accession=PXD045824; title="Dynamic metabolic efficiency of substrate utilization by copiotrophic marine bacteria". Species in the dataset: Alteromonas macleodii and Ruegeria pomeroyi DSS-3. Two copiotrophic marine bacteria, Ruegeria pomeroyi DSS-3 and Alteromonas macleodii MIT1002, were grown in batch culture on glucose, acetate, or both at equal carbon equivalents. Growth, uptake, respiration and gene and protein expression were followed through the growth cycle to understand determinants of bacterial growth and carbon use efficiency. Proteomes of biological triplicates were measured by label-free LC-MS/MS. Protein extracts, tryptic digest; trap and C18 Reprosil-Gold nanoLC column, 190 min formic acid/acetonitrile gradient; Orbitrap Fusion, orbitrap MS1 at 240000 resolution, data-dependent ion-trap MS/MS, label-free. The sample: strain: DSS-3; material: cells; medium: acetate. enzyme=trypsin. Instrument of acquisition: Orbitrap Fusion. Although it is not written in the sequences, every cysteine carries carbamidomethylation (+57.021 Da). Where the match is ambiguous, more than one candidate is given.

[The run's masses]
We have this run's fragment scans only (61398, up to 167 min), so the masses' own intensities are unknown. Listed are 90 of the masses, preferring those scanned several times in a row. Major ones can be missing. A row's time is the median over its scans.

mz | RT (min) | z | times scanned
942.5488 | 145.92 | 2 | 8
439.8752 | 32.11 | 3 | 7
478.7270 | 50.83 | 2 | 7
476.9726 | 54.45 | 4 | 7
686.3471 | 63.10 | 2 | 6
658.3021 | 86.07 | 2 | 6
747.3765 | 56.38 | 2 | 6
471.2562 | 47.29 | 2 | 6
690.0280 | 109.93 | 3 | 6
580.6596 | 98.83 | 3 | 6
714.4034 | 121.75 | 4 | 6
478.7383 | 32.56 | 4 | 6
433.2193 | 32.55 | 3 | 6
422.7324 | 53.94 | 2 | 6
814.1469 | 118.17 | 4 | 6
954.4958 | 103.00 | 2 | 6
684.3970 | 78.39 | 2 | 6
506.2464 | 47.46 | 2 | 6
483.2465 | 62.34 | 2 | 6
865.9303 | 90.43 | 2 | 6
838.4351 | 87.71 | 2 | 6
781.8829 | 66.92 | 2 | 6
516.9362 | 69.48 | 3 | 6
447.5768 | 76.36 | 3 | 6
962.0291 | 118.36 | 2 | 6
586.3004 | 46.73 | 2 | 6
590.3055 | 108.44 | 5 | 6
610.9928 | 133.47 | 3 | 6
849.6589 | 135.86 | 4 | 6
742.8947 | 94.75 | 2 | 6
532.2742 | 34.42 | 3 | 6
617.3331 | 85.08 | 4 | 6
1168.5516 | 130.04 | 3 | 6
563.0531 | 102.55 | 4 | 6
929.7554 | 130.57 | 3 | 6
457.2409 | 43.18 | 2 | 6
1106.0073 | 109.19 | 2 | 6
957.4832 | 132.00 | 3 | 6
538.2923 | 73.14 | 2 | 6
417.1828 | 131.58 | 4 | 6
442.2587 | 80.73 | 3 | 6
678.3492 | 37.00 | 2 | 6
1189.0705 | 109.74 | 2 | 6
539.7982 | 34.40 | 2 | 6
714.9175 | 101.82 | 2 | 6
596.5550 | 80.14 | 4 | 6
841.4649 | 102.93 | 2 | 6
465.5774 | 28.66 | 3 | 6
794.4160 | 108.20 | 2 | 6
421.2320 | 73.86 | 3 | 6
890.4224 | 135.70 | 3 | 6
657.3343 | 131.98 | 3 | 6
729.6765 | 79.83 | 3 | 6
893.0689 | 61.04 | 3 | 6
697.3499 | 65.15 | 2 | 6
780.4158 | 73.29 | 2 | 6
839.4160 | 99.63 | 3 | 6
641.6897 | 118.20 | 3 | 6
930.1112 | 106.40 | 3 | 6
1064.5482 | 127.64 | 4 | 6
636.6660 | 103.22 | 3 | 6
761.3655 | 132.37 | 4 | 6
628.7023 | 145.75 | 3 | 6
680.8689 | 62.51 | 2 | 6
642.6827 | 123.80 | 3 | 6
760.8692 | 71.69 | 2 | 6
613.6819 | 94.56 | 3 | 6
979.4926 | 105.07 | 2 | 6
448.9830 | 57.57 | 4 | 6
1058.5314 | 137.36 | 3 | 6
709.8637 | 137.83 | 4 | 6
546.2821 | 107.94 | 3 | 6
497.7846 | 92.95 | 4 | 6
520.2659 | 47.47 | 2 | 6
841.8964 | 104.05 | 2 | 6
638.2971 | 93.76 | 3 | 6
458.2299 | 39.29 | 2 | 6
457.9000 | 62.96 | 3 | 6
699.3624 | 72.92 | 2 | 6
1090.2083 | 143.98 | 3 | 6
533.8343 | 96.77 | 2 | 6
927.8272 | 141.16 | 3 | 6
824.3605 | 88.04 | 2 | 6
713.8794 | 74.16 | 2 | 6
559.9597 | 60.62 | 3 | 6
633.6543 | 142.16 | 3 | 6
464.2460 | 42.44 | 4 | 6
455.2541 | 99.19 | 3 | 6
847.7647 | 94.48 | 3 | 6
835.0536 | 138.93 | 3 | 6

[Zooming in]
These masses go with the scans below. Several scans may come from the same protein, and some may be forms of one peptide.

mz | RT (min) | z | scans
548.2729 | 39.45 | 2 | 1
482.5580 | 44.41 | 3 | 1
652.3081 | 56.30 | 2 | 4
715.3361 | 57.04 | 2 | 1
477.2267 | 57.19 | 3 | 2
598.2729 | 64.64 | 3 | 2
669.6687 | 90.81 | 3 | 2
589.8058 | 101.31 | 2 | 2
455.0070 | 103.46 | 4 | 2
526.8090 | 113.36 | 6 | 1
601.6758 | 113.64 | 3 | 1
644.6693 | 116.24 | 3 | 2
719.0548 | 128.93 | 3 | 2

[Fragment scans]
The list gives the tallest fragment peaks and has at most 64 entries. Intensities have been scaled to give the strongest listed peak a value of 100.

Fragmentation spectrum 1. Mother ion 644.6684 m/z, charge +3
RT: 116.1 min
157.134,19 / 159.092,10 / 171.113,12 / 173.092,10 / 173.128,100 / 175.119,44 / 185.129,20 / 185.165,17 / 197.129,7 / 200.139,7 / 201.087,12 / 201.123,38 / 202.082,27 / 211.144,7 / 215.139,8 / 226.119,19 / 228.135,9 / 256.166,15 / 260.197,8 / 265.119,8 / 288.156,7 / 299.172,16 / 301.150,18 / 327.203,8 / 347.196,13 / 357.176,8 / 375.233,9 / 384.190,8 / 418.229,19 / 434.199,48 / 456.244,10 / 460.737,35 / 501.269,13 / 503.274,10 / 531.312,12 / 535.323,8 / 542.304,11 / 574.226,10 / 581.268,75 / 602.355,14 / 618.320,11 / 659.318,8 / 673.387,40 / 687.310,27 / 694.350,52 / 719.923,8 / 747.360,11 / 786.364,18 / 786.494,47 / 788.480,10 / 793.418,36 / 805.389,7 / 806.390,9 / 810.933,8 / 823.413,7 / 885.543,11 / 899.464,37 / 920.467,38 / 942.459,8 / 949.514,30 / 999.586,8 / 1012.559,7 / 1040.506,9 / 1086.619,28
Likeliest peptide: DAYSHLVLLPQCAGFLK
Certainty: 0.90
Source protein: prephenate dehydratase (SPO3539, Q5LMM4)
Assigned peaks: y2 (260.20); y8^2 (460.74); y5 (535.32); b5 (574.23); a6 (659.32); b6 (687.31); y7-17 (806.39); y7 (823.41); b8 (899.46); y8 (920.47)
Likely co-fragmented peptide: SISNVIAAIAAEK, charge 2, m/z 643.87; its peaks: b2 (201.12); b3 (288.16); y4 (418.23); b5 (501.27); y5 (531.31); y6 (602.36); y7 (673.39); y9 (885.54); y10 (999.59); y11 (1086.62)

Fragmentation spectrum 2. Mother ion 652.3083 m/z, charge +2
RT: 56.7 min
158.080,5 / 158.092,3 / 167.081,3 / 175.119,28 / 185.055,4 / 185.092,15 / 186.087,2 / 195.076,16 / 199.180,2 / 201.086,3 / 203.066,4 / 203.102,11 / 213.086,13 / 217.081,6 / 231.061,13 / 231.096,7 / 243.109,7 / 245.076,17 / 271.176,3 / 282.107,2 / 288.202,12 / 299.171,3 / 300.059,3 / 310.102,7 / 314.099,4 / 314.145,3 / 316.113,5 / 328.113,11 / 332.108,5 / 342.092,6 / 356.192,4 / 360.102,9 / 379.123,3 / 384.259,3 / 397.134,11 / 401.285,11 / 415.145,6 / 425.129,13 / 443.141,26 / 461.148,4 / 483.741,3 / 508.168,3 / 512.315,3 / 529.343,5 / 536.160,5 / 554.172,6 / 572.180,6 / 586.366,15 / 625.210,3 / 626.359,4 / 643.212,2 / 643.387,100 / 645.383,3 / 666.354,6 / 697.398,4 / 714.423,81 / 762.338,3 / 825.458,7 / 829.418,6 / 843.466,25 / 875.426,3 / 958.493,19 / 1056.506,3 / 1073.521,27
Likeliest peptide: ETDDEAGGQLIR
Certainty: 0.99
Source protein: Uncharacterized protein (SPO3672, Q5LM91)
Assigned peaks: y1-17 (158.09); y1 (175.12); internal-GQ (186.09); internal-EA (201.09); internal-DD-28 (203.07); a2 (203.10); b2-18 (213.09); internal-TD (217.08); internal-DD (231.06); b2 (231.10); internal-GGQ (243.11); internal-DE (245.08); y2-17 (271.18); y2 (288.20); internal-GQL (299.17); internal-TDD-18 (314.10); internal-AGGQ (314.15); internal-DEA (316.11); b3-18 (328.11); internal-TDD (332.11); internal-DDE-18 (342.09); internal-GGQL (356.19); internal-DDE (360.10); y3-17 (384.26); y3 (401.29); b4-18 (443.14); b4 (461.15); y4-17 (512.32); y4 (529.34); b5-18 (572.18); y5 (586.37); y6-17 (626.36); y6 (643.39); y7-17 (697.40); y7 (714.42); y8-18 (825.46); y8 (843.47); y9 (958.49); y10 (1073.52)

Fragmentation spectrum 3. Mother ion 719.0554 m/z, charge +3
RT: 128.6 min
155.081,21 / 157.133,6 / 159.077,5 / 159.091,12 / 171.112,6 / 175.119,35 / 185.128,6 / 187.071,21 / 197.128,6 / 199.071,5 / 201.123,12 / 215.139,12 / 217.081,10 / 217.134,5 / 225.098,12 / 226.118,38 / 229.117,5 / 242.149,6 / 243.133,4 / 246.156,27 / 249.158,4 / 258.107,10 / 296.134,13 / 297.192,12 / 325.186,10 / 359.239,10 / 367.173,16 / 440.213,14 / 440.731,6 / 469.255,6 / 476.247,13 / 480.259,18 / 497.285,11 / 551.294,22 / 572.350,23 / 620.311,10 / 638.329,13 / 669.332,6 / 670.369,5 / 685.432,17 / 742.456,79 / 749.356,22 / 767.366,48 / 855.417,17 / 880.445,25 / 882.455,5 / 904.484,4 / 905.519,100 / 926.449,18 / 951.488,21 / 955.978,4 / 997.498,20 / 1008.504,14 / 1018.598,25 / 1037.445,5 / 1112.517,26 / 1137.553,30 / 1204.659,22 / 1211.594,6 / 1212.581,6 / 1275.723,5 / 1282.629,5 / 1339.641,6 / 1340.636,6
Likeliest peptide: SHAALASELAGEIYGLNVLAR
Certainty: 0.99
Source protein: prephenate dehydratase (SPO3539, Q5LMM4)
Assigned peaks: internal-AL-28 (157.13); internal-AS (159.08); internal-GL (171.11); y1 (175.12); internal-AL (185.13); internal-GE (187.07); internal-SE-18 (199.07); internal-EL-28 (215.14); internal-SE (217.08); b2 (225.10); internal-LAG (242.15); internal-EL (243.13); y2 (246.16); internal-AGE (258.11); b3 (296.13); y3 (359.24); b4 (367.17); b9^2 (440.73); b10^2 (476.25); b5 (480.26); b6 (551.29); y5 (572.35); b7-18 (620.31); b7 (638.33); y6 (685.43); y7 (742.46); b8-18 (749.36); b8 (767.37); b9 (880.45); y8 (905.52); b10 (951.49); b11 (1008.50); y9 (1018.60); b12 (1137.55); y11 (1204.66)

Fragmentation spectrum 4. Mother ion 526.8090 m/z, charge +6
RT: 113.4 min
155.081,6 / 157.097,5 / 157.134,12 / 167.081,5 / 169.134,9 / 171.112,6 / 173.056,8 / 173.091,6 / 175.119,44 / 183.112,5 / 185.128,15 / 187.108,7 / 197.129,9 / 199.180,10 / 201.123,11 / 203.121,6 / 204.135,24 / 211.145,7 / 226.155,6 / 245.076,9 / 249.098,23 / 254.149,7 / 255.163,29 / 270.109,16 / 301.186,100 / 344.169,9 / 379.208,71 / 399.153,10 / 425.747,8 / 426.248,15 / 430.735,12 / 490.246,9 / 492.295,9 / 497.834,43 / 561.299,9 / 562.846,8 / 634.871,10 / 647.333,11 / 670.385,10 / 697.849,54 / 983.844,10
Likeliest peptide: no peptide assigned

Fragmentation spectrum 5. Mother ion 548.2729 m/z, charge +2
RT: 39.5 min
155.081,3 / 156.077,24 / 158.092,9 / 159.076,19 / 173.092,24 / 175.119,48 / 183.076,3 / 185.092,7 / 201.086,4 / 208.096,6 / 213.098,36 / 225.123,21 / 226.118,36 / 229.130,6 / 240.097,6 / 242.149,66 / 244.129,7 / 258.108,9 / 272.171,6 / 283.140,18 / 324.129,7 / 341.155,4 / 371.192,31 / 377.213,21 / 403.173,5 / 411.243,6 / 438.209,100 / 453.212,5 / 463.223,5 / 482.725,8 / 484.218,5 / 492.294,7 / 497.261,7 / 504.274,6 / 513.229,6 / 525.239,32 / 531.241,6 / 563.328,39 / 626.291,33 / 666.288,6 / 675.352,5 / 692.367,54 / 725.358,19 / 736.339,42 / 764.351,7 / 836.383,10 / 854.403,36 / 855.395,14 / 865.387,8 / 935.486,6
Likeliest peptide: VAAETSQFSR
Certainty: 0.60
Source protein: AB hydrolase-1 domain-containing protein (AVL55_12605, A0A126Q0Y5, Alteromonas macleodii), if the peptide is right
Assigned peaks: y1-17 (158.09); y1 (175.12); b3 (242.15); b4 (371.19); y8^2 (463.22); y6 (725.36); y7-18 (836.38); y7 (854.40)

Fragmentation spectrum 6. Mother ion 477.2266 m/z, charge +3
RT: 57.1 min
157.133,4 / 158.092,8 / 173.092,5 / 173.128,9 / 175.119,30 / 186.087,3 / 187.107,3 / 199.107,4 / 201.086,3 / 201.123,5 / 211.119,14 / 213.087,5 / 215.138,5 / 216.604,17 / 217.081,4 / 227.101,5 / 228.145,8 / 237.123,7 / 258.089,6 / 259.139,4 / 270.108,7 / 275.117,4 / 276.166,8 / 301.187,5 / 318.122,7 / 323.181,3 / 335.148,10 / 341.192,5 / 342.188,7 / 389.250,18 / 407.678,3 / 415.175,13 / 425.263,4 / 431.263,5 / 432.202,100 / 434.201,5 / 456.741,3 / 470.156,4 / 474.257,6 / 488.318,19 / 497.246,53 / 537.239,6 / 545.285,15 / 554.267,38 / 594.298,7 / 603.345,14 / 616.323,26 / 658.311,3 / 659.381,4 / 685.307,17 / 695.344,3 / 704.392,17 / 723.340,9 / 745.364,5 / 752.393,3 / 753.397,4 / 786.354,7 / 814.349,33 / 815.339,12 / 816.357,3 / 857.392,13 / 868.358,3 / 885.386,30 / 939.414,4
Likeliest peptide: NARPDMEALPCR
Certainty: 0.99
Source protein: prephenate dehydratase (SPO3539, Q5LMM4)
Assigned peaks: a2 (158.09); internal-EA-28 (173.09); y1 (175.12); b2 (186.09); internal-EA (201.09); b4-18^2 (211.12); internal-PD (213.09); y3^2 (216.60); internal-PC (258.09); y2-17 (318.12); y2 (335.15); b3 (342.19); b7^2 (407.68); y3-17 (415.18); y3 (432.20); b5-17 (537.24); y4 (545.29); b5 (554.27); y5 (616.32); y11^2 (658.31); b6 (685.31); y6 (745.36); a7 (786.35); b7 (814.35); a8 (857.39); b8-17 (868.36); b8 (885.39)
Likely co-fragmented peptide: ARPGDPETDVLTR, charge 3, m/z 476.25; its peaks: b2 (228.15); y2 (276.17); y3 (389.25); y4 (488.32); b5 (497.25); b6 (594.30); y5 (603.35); y6 (704.39); b7 (723.34); b9 (939.41)

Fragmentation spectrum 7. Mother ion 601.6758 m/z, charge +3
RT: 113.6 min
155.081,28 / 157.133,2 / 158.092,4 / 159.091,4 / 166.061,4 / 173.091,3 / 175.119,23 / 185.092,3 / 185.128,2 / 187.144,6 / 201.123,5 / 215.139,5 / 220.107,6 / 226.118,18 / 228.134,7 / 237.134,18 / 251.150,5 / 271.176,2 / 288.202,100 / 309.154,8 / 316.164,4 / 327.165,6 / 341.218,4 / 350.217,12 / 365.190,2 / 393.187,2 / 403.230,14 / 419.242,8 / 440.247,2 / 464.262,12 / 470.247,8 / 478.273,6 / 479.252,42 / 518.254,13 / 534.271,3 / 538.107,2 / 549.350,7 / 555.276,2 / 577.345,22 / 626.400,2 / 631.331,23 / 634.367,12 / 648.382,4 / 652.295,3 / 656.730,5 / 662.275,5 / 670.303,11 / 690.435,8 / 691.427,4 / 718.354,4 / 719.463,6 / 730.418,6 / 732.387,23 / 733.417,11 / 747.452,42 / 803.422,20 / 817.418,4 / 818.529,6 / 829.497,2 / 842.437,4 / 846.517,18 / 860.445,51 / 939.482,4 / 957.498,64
Likeliest peptide: VHINLLGVPGATLDDIR
Certainty: 0.99
Source protein: prephenate dehydratase (SPO3539, Q5LMM4)
Assigned peaks: internal-PG (155.08); y1-17 (158.09); internal-AT (173.09); y1 (175.12); internal-TL-28 (187.14); internal-TL (215.14); internal-PGA (226.12); internal-IN (228.13); b2 (237.13); internal-HI (251.15); y2-17 (271.18); y2 (288.20); internal-PGAT (327.17); internal-INL (341.22); b3 (350.22); internal-HIN (365.19); y3 (403.23); internal-PGATL (440.25); b4 (464.26); y9-18^2 (470.25); internal-HINL (478.27); y9^2 (479.25); y4 (518.25); a5 (549.35); internal-PGATLD (555.28); b5 (577.35); b6 (690.44); b7-17 (730.42); y6 (732.39); b7 (747.45); y7 (803.42); a8 (818.53); b8-17 (829.50); y8-18 (842.44); b8 (846.52); y8 (860.45); y9-18 (939.48); y9 (957.50)

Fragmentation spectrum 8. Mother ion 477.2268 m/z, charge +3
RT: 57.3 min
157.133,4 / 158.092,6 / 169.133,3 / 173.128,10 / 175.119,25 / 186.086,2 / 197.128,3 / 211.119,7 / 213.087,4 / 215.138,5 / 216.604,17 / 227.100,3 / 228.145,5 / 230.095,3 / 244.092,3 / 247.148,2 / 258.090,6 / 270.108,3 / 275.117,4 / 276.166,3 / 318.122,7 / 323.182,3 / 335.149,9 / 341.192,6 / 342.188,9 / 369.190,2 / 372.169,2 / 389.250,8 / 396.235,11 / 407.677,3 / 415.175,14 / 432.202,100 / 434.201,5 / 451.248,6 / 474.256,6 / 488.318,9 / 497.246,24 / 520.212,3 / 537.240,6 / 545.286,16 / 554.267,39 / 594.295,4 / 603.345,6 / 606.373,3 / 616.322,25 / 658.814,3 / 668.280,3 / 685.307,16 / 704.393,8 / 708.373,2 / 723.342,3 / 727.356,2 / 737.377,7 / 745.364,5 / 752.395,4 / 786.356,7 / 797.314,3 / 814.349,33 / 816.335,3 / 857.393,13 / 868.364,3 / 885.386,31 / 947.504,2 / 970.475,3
Same precursor as scan 6 and at about the same time. Recurring here: scan 6's b8, y1, y2, y3, y3^2, y4, y5 and y6.
Likeliest peptide: NARPDMEALPCR
Certainty: 0.99
Source protein: prephenate dehydratase (SPO3539, Q5LMM4)
Assigned peaks: a2 (158.09); y1 (175.12); b2 (186.09); b4-18^2 (211.12); internal-PD (213.09); y3^2 (216.60); internal-PC-28 (230.10); internal-PC (258.09); y2-17 (318.12); y2 (335.15); b3 (342.19); internal-RPD (369.19); b7^2 (407.68); y3-17 (415.18); y3 (432.20); b5-17 (537.24); y4 (545.29); b5 (554.27); y5 (616.32); b6-17 (668.28); b6 (685.31); y6-18 (727.36); y6 (745.36); a7 (786.36); b7 (814.35); a8 (857.39); b8-17 (868.36); b8 (885.39)
Likely co-fragmented peptide: ARPGDPETDVLTR, charge 3, m/z 476.25; its peaks: b2 (228.15); y2 (276.17); y3 (389.25); y4 (488.32); b5 (497.25); b6 (594.30); y5 (603.35); y6 (704.39); b7 (723.34)

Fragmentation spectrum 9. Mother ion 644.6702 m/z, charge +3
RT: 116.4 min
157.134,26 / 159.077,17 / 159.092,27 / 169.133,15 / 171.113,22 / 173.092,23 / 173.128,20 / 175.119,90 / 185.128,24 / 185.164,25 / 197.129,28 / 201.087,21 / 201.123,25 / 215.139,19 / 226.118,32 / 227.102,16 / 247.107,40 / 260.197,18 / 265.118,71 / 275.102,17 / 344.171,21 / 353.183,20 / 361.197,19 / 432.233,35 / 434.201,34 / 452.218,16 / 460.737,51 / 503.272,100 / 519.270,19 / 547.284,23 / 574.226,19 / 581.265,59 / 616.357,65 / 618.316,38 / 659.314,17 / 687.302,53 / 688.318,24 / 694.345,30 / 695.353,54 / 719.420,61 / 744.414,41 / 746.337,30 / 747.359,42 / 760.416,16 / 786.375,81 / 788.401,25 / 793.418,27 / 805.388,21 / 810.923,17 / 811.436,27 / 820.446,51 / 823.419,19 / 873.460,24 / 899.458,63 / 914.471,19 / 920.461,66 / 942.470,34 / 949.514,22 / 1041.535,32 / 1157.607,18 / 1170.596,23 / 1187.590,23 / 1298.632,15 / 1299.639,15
The same precursor as scan 1 and at about the same time. Shared peaks include scan 1's b5, b6, b8, y2, y7, y8 and y8^2.
Likeliest peptide: DAYSHLVLLPQCAGFLK
Certainty: 0.98
Source protein: prephenate dehydratase (SPO3539, Q5LMM4)
Assigned peaks: a2 (159.08); y2 (260.20); y8-17^2 (452.22); y8^2 (460.74); b5 (574.23); a6 (659.31); b6 (687.30); y6 (695.35); b7 (786.38); y7 (823.42); y15^2 (873.46); b8 (899.46); y8 (920.46)
Likely co-fragmented peptide: EYSDLRPVVEQIAAWR, charge 3, m/z 644.67; its peaks: y1 (175.12); y2 (361.20); y3 (432.23); y4 (503.27); y5 (616.36); y6 (744.41)

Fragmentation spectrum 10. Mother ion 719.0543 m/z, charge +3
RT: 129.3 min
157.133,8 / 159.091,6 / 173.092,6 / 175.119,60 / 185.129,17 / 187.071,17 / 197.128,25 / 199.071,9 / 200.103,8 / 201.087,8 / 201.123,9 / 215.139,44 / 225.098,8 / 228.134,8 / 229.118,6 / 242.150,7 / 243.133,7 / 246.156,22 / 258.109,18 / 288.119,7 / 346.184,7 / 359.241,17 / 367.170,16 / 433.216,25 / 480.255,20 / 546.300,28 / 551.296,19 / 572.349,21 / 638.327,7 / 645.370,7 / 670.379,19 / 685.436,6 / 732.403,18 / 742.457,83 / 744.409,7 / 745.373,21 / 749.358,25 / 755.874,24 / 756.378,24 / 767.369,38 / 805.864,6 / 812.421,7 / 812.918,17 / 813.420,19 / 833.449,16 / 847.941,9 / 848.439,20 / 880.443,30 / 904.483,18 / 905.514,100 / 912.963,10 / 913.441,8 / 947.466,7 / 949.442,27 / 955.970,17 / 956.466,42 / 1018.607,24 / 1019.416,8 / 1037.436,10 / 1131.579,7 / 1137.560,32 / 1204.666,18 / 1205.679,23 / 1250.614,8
The same precursor as scan 3. Shared peaks include scan 3's y2, y3, y5, y6, y7, y8, y9 and y11.
Likeliest peptide: SHAALASELAGEIYGLNVLAR
Certainty: 0.99
Source protein: prephenate dehydratase (SPO3539, Q5LMM4)
Assigned peaks: internal-AL-28 (157.13); y1 (175.12); internal-AL (185.13); internal-GE (187.07); internal-EL-28 (215.14); b2 (225.10); internal-LN (228.13); internal-LAG (242.15); internal-EL (243.13); y2 (246.16); internal-AGE (258.11); internal-ASE (288.12); y3 (359.24); b4 (367.17); b5 (480.26); b6 (551.30); y5 (572.35); b7 (638.33); y6 (685.44); y7 (742.46); b8-18 (749.36); b8 (767.37); b9 (880.44); y8 (905.51); y9 (1018.61); b12 (1137.56); y11 (1204.67); y11 M+1 (1205.68)

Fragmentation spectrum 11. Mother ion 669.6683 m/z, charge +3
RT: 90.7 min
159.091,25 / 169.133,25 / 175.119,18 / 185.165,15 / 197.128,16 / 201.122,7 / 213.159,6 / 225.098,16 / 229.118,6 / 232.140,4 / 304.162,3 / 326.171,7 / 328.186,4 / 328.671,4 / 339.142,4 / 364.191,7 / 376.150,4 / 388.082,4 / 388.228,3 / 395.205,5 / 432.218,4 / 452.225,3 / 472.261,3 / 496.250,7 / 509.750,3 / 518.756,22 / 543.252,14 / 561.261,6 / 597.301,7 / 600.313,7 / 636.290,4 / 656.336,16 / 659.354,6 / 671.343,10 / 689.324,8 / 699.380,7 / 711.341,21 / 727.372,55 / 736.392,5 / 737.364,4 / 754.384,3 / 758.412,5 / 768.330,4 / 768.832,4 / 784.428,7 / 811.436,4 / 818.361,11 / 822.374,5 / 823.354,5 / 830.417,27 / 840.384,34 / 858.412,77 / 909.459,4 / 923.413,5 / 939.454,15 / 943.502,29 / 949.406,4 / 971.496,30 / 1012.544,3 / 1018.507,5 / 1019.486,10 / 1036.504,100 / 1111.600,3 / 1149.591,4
Likeliest peptide: RGEAELAMLPVENTTYGR
Certainty: 0.99
Source protein: prephenate dehydratase (SPO3539, Q5LMM4)
Assigned peaks: internal-PV-28 (169.13); y1 (175.12); internal-PV (197.13); internal-VE-28 (201.12); internal-VE (229.12); y2 (232.14); internal-PVE (326.17); b6^2 (328.67); b7^2 (364.19); y3 (395.21); y4 (496.25); y9-18^2 (509.75); y9^2 (518.76); b5 (543.25); y5 (597.30); b6 (656.34); a7 (699.38); y6 (711.34); b7 (727.37); y7-18 (822.37); y7-17 (823.35); a8 (830.42); y7 (840.38); b8 (858.41); y8 (939.45); a9 (943.50); b9 (971.50); y9-17 (1019.49); y9 (1036.50); y10 (1149.59)

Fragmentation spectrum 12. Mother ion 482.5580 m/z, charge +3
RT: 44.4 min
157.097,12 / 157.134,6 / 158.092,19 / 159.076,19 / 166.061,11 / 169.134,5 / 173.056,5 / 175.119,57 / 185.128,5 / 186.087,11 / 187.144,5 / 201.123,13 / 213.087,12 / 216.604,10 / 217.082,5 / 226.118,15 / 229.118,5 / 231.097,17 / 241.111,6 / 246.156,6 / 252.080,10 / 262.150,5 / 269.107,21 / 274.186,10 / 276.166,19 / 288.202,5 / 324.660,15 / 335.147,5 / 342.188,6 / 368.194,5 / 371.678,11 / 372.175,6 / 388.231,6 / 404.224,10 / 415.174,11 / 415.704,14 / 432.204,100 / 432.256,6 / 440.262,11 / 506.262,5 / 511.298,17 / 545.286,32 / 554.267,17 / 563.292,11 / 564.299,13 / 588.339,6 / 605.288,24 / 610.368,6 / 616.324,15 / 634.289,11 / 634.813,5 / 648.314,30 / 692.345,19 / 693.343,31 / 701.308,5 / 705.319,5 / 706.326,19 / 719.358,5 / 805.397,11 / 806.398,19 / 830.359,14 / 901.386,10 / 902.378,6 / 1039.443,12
Against scan 8, the neutral mass is about 15.99 Da heavier. Shared peaks include scan 8's b3, b5, y1, y2, y3, y3^2, y4 and y5. Moved by the same mass: scan 8's b6 to 701.31, b7 to 830.36, b8 to 901.39.
Likeliest peptide: NARPDM(+15.99)EALPCR
Certainty: 0.99
Source protein: prephenate dehydratase (SPO3539, Q5LMM4)
Assigned peaks: a2 (158.09); y1 (175.12); b2 (186.09); y3^2 (216.60); y2 (335.15); b3 (342.19); y3-17 (415.17); y3 (432.20); y4 (545.29); b5 (554.27); y5 (616.32); b6 (701.31); b7 (830.36); b8 (901.39)

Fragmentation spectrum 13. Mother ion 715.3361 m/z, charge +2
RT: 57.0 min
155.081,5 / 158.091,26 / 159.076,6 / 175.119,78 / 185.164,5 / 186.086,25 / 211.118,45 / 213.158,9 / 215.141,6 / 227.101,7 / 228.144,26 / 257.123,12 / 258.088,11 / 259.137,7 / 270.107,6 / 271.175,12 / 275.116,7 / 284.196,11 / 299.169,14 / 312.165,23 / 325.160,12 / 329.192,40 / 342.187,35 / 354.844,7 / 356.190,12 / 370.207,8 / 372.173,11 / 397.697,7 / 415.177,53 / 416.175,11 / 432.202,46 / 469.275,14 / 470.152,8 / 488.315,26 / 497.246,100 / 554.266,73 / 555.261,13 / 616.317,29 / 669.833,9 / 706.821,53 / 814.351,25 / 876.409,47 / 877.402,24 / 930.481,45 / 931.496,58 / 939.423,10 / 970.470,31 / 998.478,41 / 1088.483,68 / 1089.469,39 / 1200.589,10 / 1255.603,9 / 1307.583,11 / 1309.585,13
Same neutral mass as scan 6, in a different charge state and at about the same time. The peaks in common include scan 6's b2, b3, b5, b7, y1, y3 and y5.
Likeliest peptide: NARPDMEALPCR
Certainty: 0.99
Source protein: prephenate dehydratase (SPO3539, Q5LMM4)
Assigned peaks: a2 (158.09); y1 (175.12); b2 (186.09); internal-AR (228.14); internal-PC (258.09); b3-17 (325.16); b3 (342.19); y3-17 (415.18); y3 (432.20); b5 (554.27); y5 (616.32); parent-17^2 (706.82); b7 (814.35); y7 (876.41); a9 (970.47); b9 (998.48); y9 (1088.48)

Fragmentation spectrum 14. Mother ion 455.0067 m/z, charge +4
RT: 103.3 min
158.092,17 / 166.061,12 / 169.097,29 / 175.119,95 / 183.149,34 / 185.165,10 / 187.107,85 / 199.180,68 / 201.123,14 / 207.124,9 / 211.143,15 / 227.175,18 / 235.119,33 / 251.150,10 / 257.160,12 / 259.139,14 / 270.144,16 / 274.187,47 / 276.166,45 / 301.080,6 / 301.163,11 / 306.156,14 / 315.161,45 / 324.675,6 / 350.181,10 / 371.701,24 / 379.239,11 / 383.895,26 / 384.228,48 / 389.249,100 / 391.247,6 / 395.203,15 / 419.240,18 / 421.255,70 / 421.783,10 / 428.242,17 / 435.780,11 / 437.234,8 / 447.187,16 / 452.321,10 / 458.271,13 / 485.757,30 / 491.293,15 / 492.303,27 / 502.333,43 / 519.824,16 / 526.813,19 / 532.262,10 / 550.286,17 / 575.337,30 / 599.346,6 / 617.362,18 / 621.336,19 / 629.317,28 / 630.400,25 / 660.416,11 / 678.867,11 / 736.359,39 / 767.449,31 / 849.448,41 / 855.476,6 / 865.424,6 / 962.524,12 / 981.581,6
Likeliest peptide: LLPHSGLHIIDEAFVR
Certainty: 0.99
Source protein: prephenate dehydratase (SPO3539, Q5LMM4)
Assigned peaks: y1-17 (158.09); y1 (175.12); a2 (199.18); b2 (227.18); y2-17 (257.16); y2 (274.19); internal-HSGL (395.20); b8-18^2 (419.24); y3 (421.26); b8^2 (428.24); y5 (621.34); internal-PHSGLH (629.32); y12^2 (678.87); y6 (736.36); y7 (849.45); b8 (855.48); y8 (962.52)
Likely co-fragmented peptide: PIKIPAHLPAYDILTR, charge 4, m/z 455.27; its peaks: b2 (211.14); y2 (276.17); y3 (389.25); b4 (452.32); y4 (502.33); y5 (617.36)

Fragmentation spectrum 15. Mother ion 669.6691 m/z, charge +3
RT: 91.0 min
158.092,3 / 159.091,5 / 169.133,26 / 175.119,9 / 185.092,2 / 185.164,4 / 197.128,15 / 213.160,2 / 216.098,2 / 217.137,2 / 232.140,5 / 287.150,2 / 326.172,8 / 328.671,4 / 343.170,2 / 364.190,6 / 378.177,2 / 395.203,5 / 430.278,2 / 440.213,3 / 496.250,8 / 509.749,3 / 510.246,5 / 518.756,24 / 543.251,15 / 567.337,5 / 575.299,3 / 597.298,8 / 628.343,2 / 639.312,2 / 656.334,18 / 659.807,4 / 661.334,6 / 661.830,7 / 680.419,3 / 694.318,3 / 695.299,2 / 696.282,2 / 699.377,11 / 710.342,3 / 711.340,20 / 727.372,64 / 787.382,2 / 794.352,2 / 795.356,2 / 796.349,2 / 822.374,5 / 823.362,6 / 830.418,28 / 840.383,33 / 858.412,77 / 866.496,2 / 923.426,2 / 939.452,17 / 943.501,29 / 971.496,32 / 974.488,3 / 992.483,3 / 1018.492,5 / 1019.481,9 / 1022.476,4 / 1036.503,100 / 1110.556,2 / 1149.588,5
The same precursor as scan 11 and at about the same time. The peaks in common include scan 11's y4, y5, y6, y7, y8, y9, y9^2 and y10.
Likeliest peptide: RGEAELAMLPVENTTYGR
Certainty: 0.99
Source protein: prephenate dehydratase (SPO3539, Q5LMM4)
Assigned peaks: y1-17 (158.09); internal-PV-28 (169.13); y1 (175.12); internal-PV (197.13); internal-NT (216.10); y2 (232.14); internal-PVE (326.17); b6^2 (328.67); b3 (343.17); b7^2 (364.19); y3-17 (378.18); y3 (395.20); internal-PVEN (440.21); y4 (496.25); y9-18^2 (509.75); y9-17^2 (510.25); y9^2 (518.76); b5 (543.25); y10^2 (575.30); y5 (597.30); a6 (628.34); b6-17 (639.31); b6 (656.33); y6-17 (694.32); a7 (699.38); b7-17 (710.34); y6 (711.34); b7 (727.37); y7-18 (822.37); y7-17 (823.36); a8 (830.42); y7 (840.38); b8 (858.41); y8 (939.45); a9 (943.50); b9 (971.50); y9-18 (1018.49); y9-17 (1019.48); y9 (1036.50); y10 (1149.59)

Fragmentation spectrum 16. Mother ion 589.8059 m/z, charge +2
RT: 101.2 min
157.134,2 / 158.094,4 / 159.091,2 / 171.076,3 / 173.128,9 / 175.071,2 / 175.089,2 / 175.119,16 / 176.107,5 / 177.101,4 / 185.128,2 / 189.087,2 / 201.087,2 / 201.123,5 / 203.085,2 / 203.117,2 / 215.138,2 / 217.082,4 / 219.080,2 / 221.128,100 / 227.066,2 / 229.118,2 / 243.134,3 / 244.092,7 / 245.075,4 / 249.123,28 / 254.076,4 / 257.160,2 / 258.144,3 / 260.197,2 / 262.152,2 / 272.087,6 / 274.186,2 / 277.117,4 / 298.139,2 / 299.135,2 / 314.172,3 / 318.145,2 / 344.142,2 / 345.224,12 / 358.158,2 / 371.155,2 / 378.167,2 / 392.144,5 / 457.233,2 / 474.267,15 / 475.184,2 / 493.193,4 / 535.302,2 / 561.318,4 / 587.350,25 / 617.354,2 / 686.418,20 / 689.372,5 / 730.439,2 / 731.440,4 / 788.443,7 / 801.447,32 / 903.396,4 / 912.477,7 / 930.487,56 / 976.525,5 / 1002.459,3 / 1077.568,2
Likeliest peptide: TFEDVIEAVR
Certainty: 0.99
Source protein: prephenate dehydratase (SPO3539, Q5LMM4)
Assigned peaks: y1-17 (158.09); y1 (175.12); internal-EA (201.09); internal-IE-28 (215.14); internal-ED-28 (217.08); a2 (221.13); internal-ED-18 (227.07); internal-IE (243.13); internal-ED (245.08); b2 (249.12); y2-17 (257.16); y2 (274.19); internal-FE (277.12); internal-IEA (314.17); internal-EDV (344.14); y3 (345.22); b3 (378.17); internal-FED (392.14); y4 (474.27); b4-18 (475.18); b4 (493.19); y5 (587.35); y6 (686.42); y7 (801.45); y8-18 (912.48); y8 (930.49)

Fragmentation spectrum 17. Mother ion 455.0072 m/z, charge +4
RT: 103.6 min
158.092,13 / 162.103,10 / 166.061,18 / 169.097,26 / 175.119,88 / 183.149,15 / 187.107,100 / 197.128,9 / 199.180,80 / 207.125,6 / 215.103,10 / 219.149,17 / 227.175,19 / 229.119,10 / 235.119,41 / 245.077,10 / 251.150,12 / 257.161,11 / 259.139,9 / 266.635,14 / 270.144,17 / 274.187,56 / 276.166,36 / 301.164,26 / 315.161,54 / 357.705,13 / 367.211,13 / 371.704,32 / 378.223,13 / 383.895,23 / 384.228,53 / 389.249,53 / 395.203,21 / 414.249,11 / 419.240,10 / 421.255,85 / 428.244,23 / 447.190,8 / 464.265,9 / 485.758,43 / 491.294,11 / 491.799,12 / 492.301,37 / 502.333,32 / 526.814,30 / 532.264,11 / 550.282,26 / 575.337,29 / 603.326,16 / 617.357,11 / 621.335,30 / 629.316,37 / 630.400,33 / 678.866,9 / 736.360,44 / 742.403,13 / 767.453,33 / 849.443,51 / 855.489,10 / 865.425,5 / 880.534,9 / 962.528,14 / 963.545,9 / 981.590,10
Same precursor as scan 14 and at about the same time. Shared peaks include scan 14's y1, y2, y3, y5, y6, y7, y8 and y12^2.
Likeliest peptide: LLPHSGLHIIDEAFVR
Certainty: 0.98
Source protein: prephenate dehydratase (SPO3539, Q5LMM4)
Assigned peaks: y1-17 (158.09); y1 (175.12); a2 (199.18); b2 (227.18); y2-17 (257.16); y2 (274.19); internal-HSGL (395.20); b8-18^2 (419.24); y3 (421.26); b8^2 (428.24); y5-18 (603.33); y5 (621.34); internal-PHSGLH (629.32); y12^2 (678.87); y6 (736.36); y7 (849.44); b8 (855.49); y8 (962.53)
Likely co-fragmented peptide: DVPATLHQLLTR, charge 3, m/z 455.26; its peaks: b2 (215.10); y2 (276.17); y3 (389.25); y4 (502.33); y6 (767.45); y7 (880.53)

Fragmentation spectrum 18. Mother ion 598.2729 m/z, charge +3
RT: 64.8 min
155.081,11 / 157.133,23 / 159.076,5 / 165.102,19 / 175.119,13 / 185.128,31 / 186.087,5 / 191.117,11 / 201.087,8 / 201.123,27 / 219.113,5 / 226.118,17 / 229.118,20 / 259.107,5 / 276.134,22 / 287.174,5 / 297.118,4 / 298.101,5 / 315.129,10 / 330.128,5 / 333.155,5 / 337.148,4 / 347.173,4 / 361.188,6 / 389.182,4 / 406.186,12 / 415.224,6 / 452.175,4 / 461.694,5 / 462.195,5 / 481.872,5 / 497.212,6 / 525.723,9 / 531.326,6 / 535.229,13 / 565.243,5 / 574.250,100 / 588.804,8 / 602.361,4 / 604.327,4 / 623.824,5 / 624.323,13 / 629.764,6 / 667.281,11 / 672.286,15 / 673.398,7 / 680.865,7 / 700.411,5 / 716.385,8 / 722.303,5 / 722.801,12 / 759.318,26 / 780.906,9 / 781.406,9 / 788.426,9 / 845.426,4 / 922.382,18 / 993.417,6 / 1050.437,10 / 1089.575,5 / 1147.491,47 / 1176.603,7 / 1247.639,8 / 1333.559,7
Likeliest peptide: IAFQGEPGAYSHEACR
Certainty: 0.99
Source protein: prephenate dehydratase (SPO3539, Q5LMM4)
Assigned peaks: internal-PG (155.08); a2 (157.13); y1 (175.12); b2 (185.13); internal-QG (186.09); internal-AF-28 (191.12); internal-EA (201.09); internal-AF (219.11); internal-PGA (226.12); internal-FQ (276.13); internal-QGE-18 (297.12); internal-QGE (315.13); internal-FQG (333.16); internal-AFQ (347.17); internal-PGAY (389.18); y3 (406.19); y7^2 (461.69); internal-FQGE (462.20); y8^2 (497.21); y9^2 (525.72); y4 (535.23); y10-18^2 (565.24); y10^2 (574.25); y11-18^2 (629.76); y12^2 (667.28); y5 (672.29); y13-18^2 (722.30); y13-17^2 (722.80); y6 (759.32); y7 (922.38); y8 (993.42); y9 (1050.44); y10 (1147.49); y12 (1333.56)

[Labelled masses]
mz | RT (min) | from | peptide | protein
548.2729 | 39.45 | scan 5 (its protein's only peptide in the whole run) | VAAETSQFSR (uncertain) | AB hydrolase-1 domain-containing protein (A0A126Q0Y5), if the peptide is right (rests on one peptide)
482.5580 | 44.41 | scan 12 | NARPDM(+15.99)EALPCR | prephenate dehydratase (Q5LMM4)
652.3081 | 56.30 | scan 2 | ETDDEAGGQLIR | Uncharacterized protein (Q5LM91)
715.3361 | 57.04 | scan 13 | NARPDMEALPCR | prephenate dehydratase (Q5LMM4)
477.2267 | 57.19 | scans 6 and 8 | NARPDMEALPCR | prephenate dehydratase (Q5LMM4)
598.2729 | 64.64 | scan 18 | IAFQGEPGAYSHEACR | prephenate dehydratase (Q5LMM4)
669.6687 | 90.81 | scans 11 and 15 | RGEAELAMLPVENTTYGR | prephenate dehydratase (Q5LMM4)
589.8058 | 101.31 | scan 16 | TFEDVIEAVR | prephenate dehydratase (Q5LMM4)
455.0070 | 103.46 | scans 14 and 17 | LLPHSGLHIIDEAFVR | prephenate dehydratase (Q5LMM4)
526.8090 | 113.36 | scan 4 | not assigned | -
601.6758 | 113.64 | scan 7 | VHINLLGVPGATLDDIR | prephenate dehydratase (Q5LMM4)
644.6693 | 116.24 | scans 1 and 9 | DAYSHLVLLPQCAGFLK | prephenate dehydratase (Q5LMM4)
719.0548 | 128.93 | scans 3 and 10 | SHAALASELAGEIYGLNVLAR | prephenate dehydratase (Q5LMM4)

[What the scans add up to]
- Scans 1, 3, 6, 7, 8, 9, 10, 11, 12, 13, 14, 15, 16, 17 and 18: 8 peptides of prephenate dehydratase (SPO3539, Q5LMM4). These scans cover residues 12-67, 74-123 and 149-169 of its 284 residues.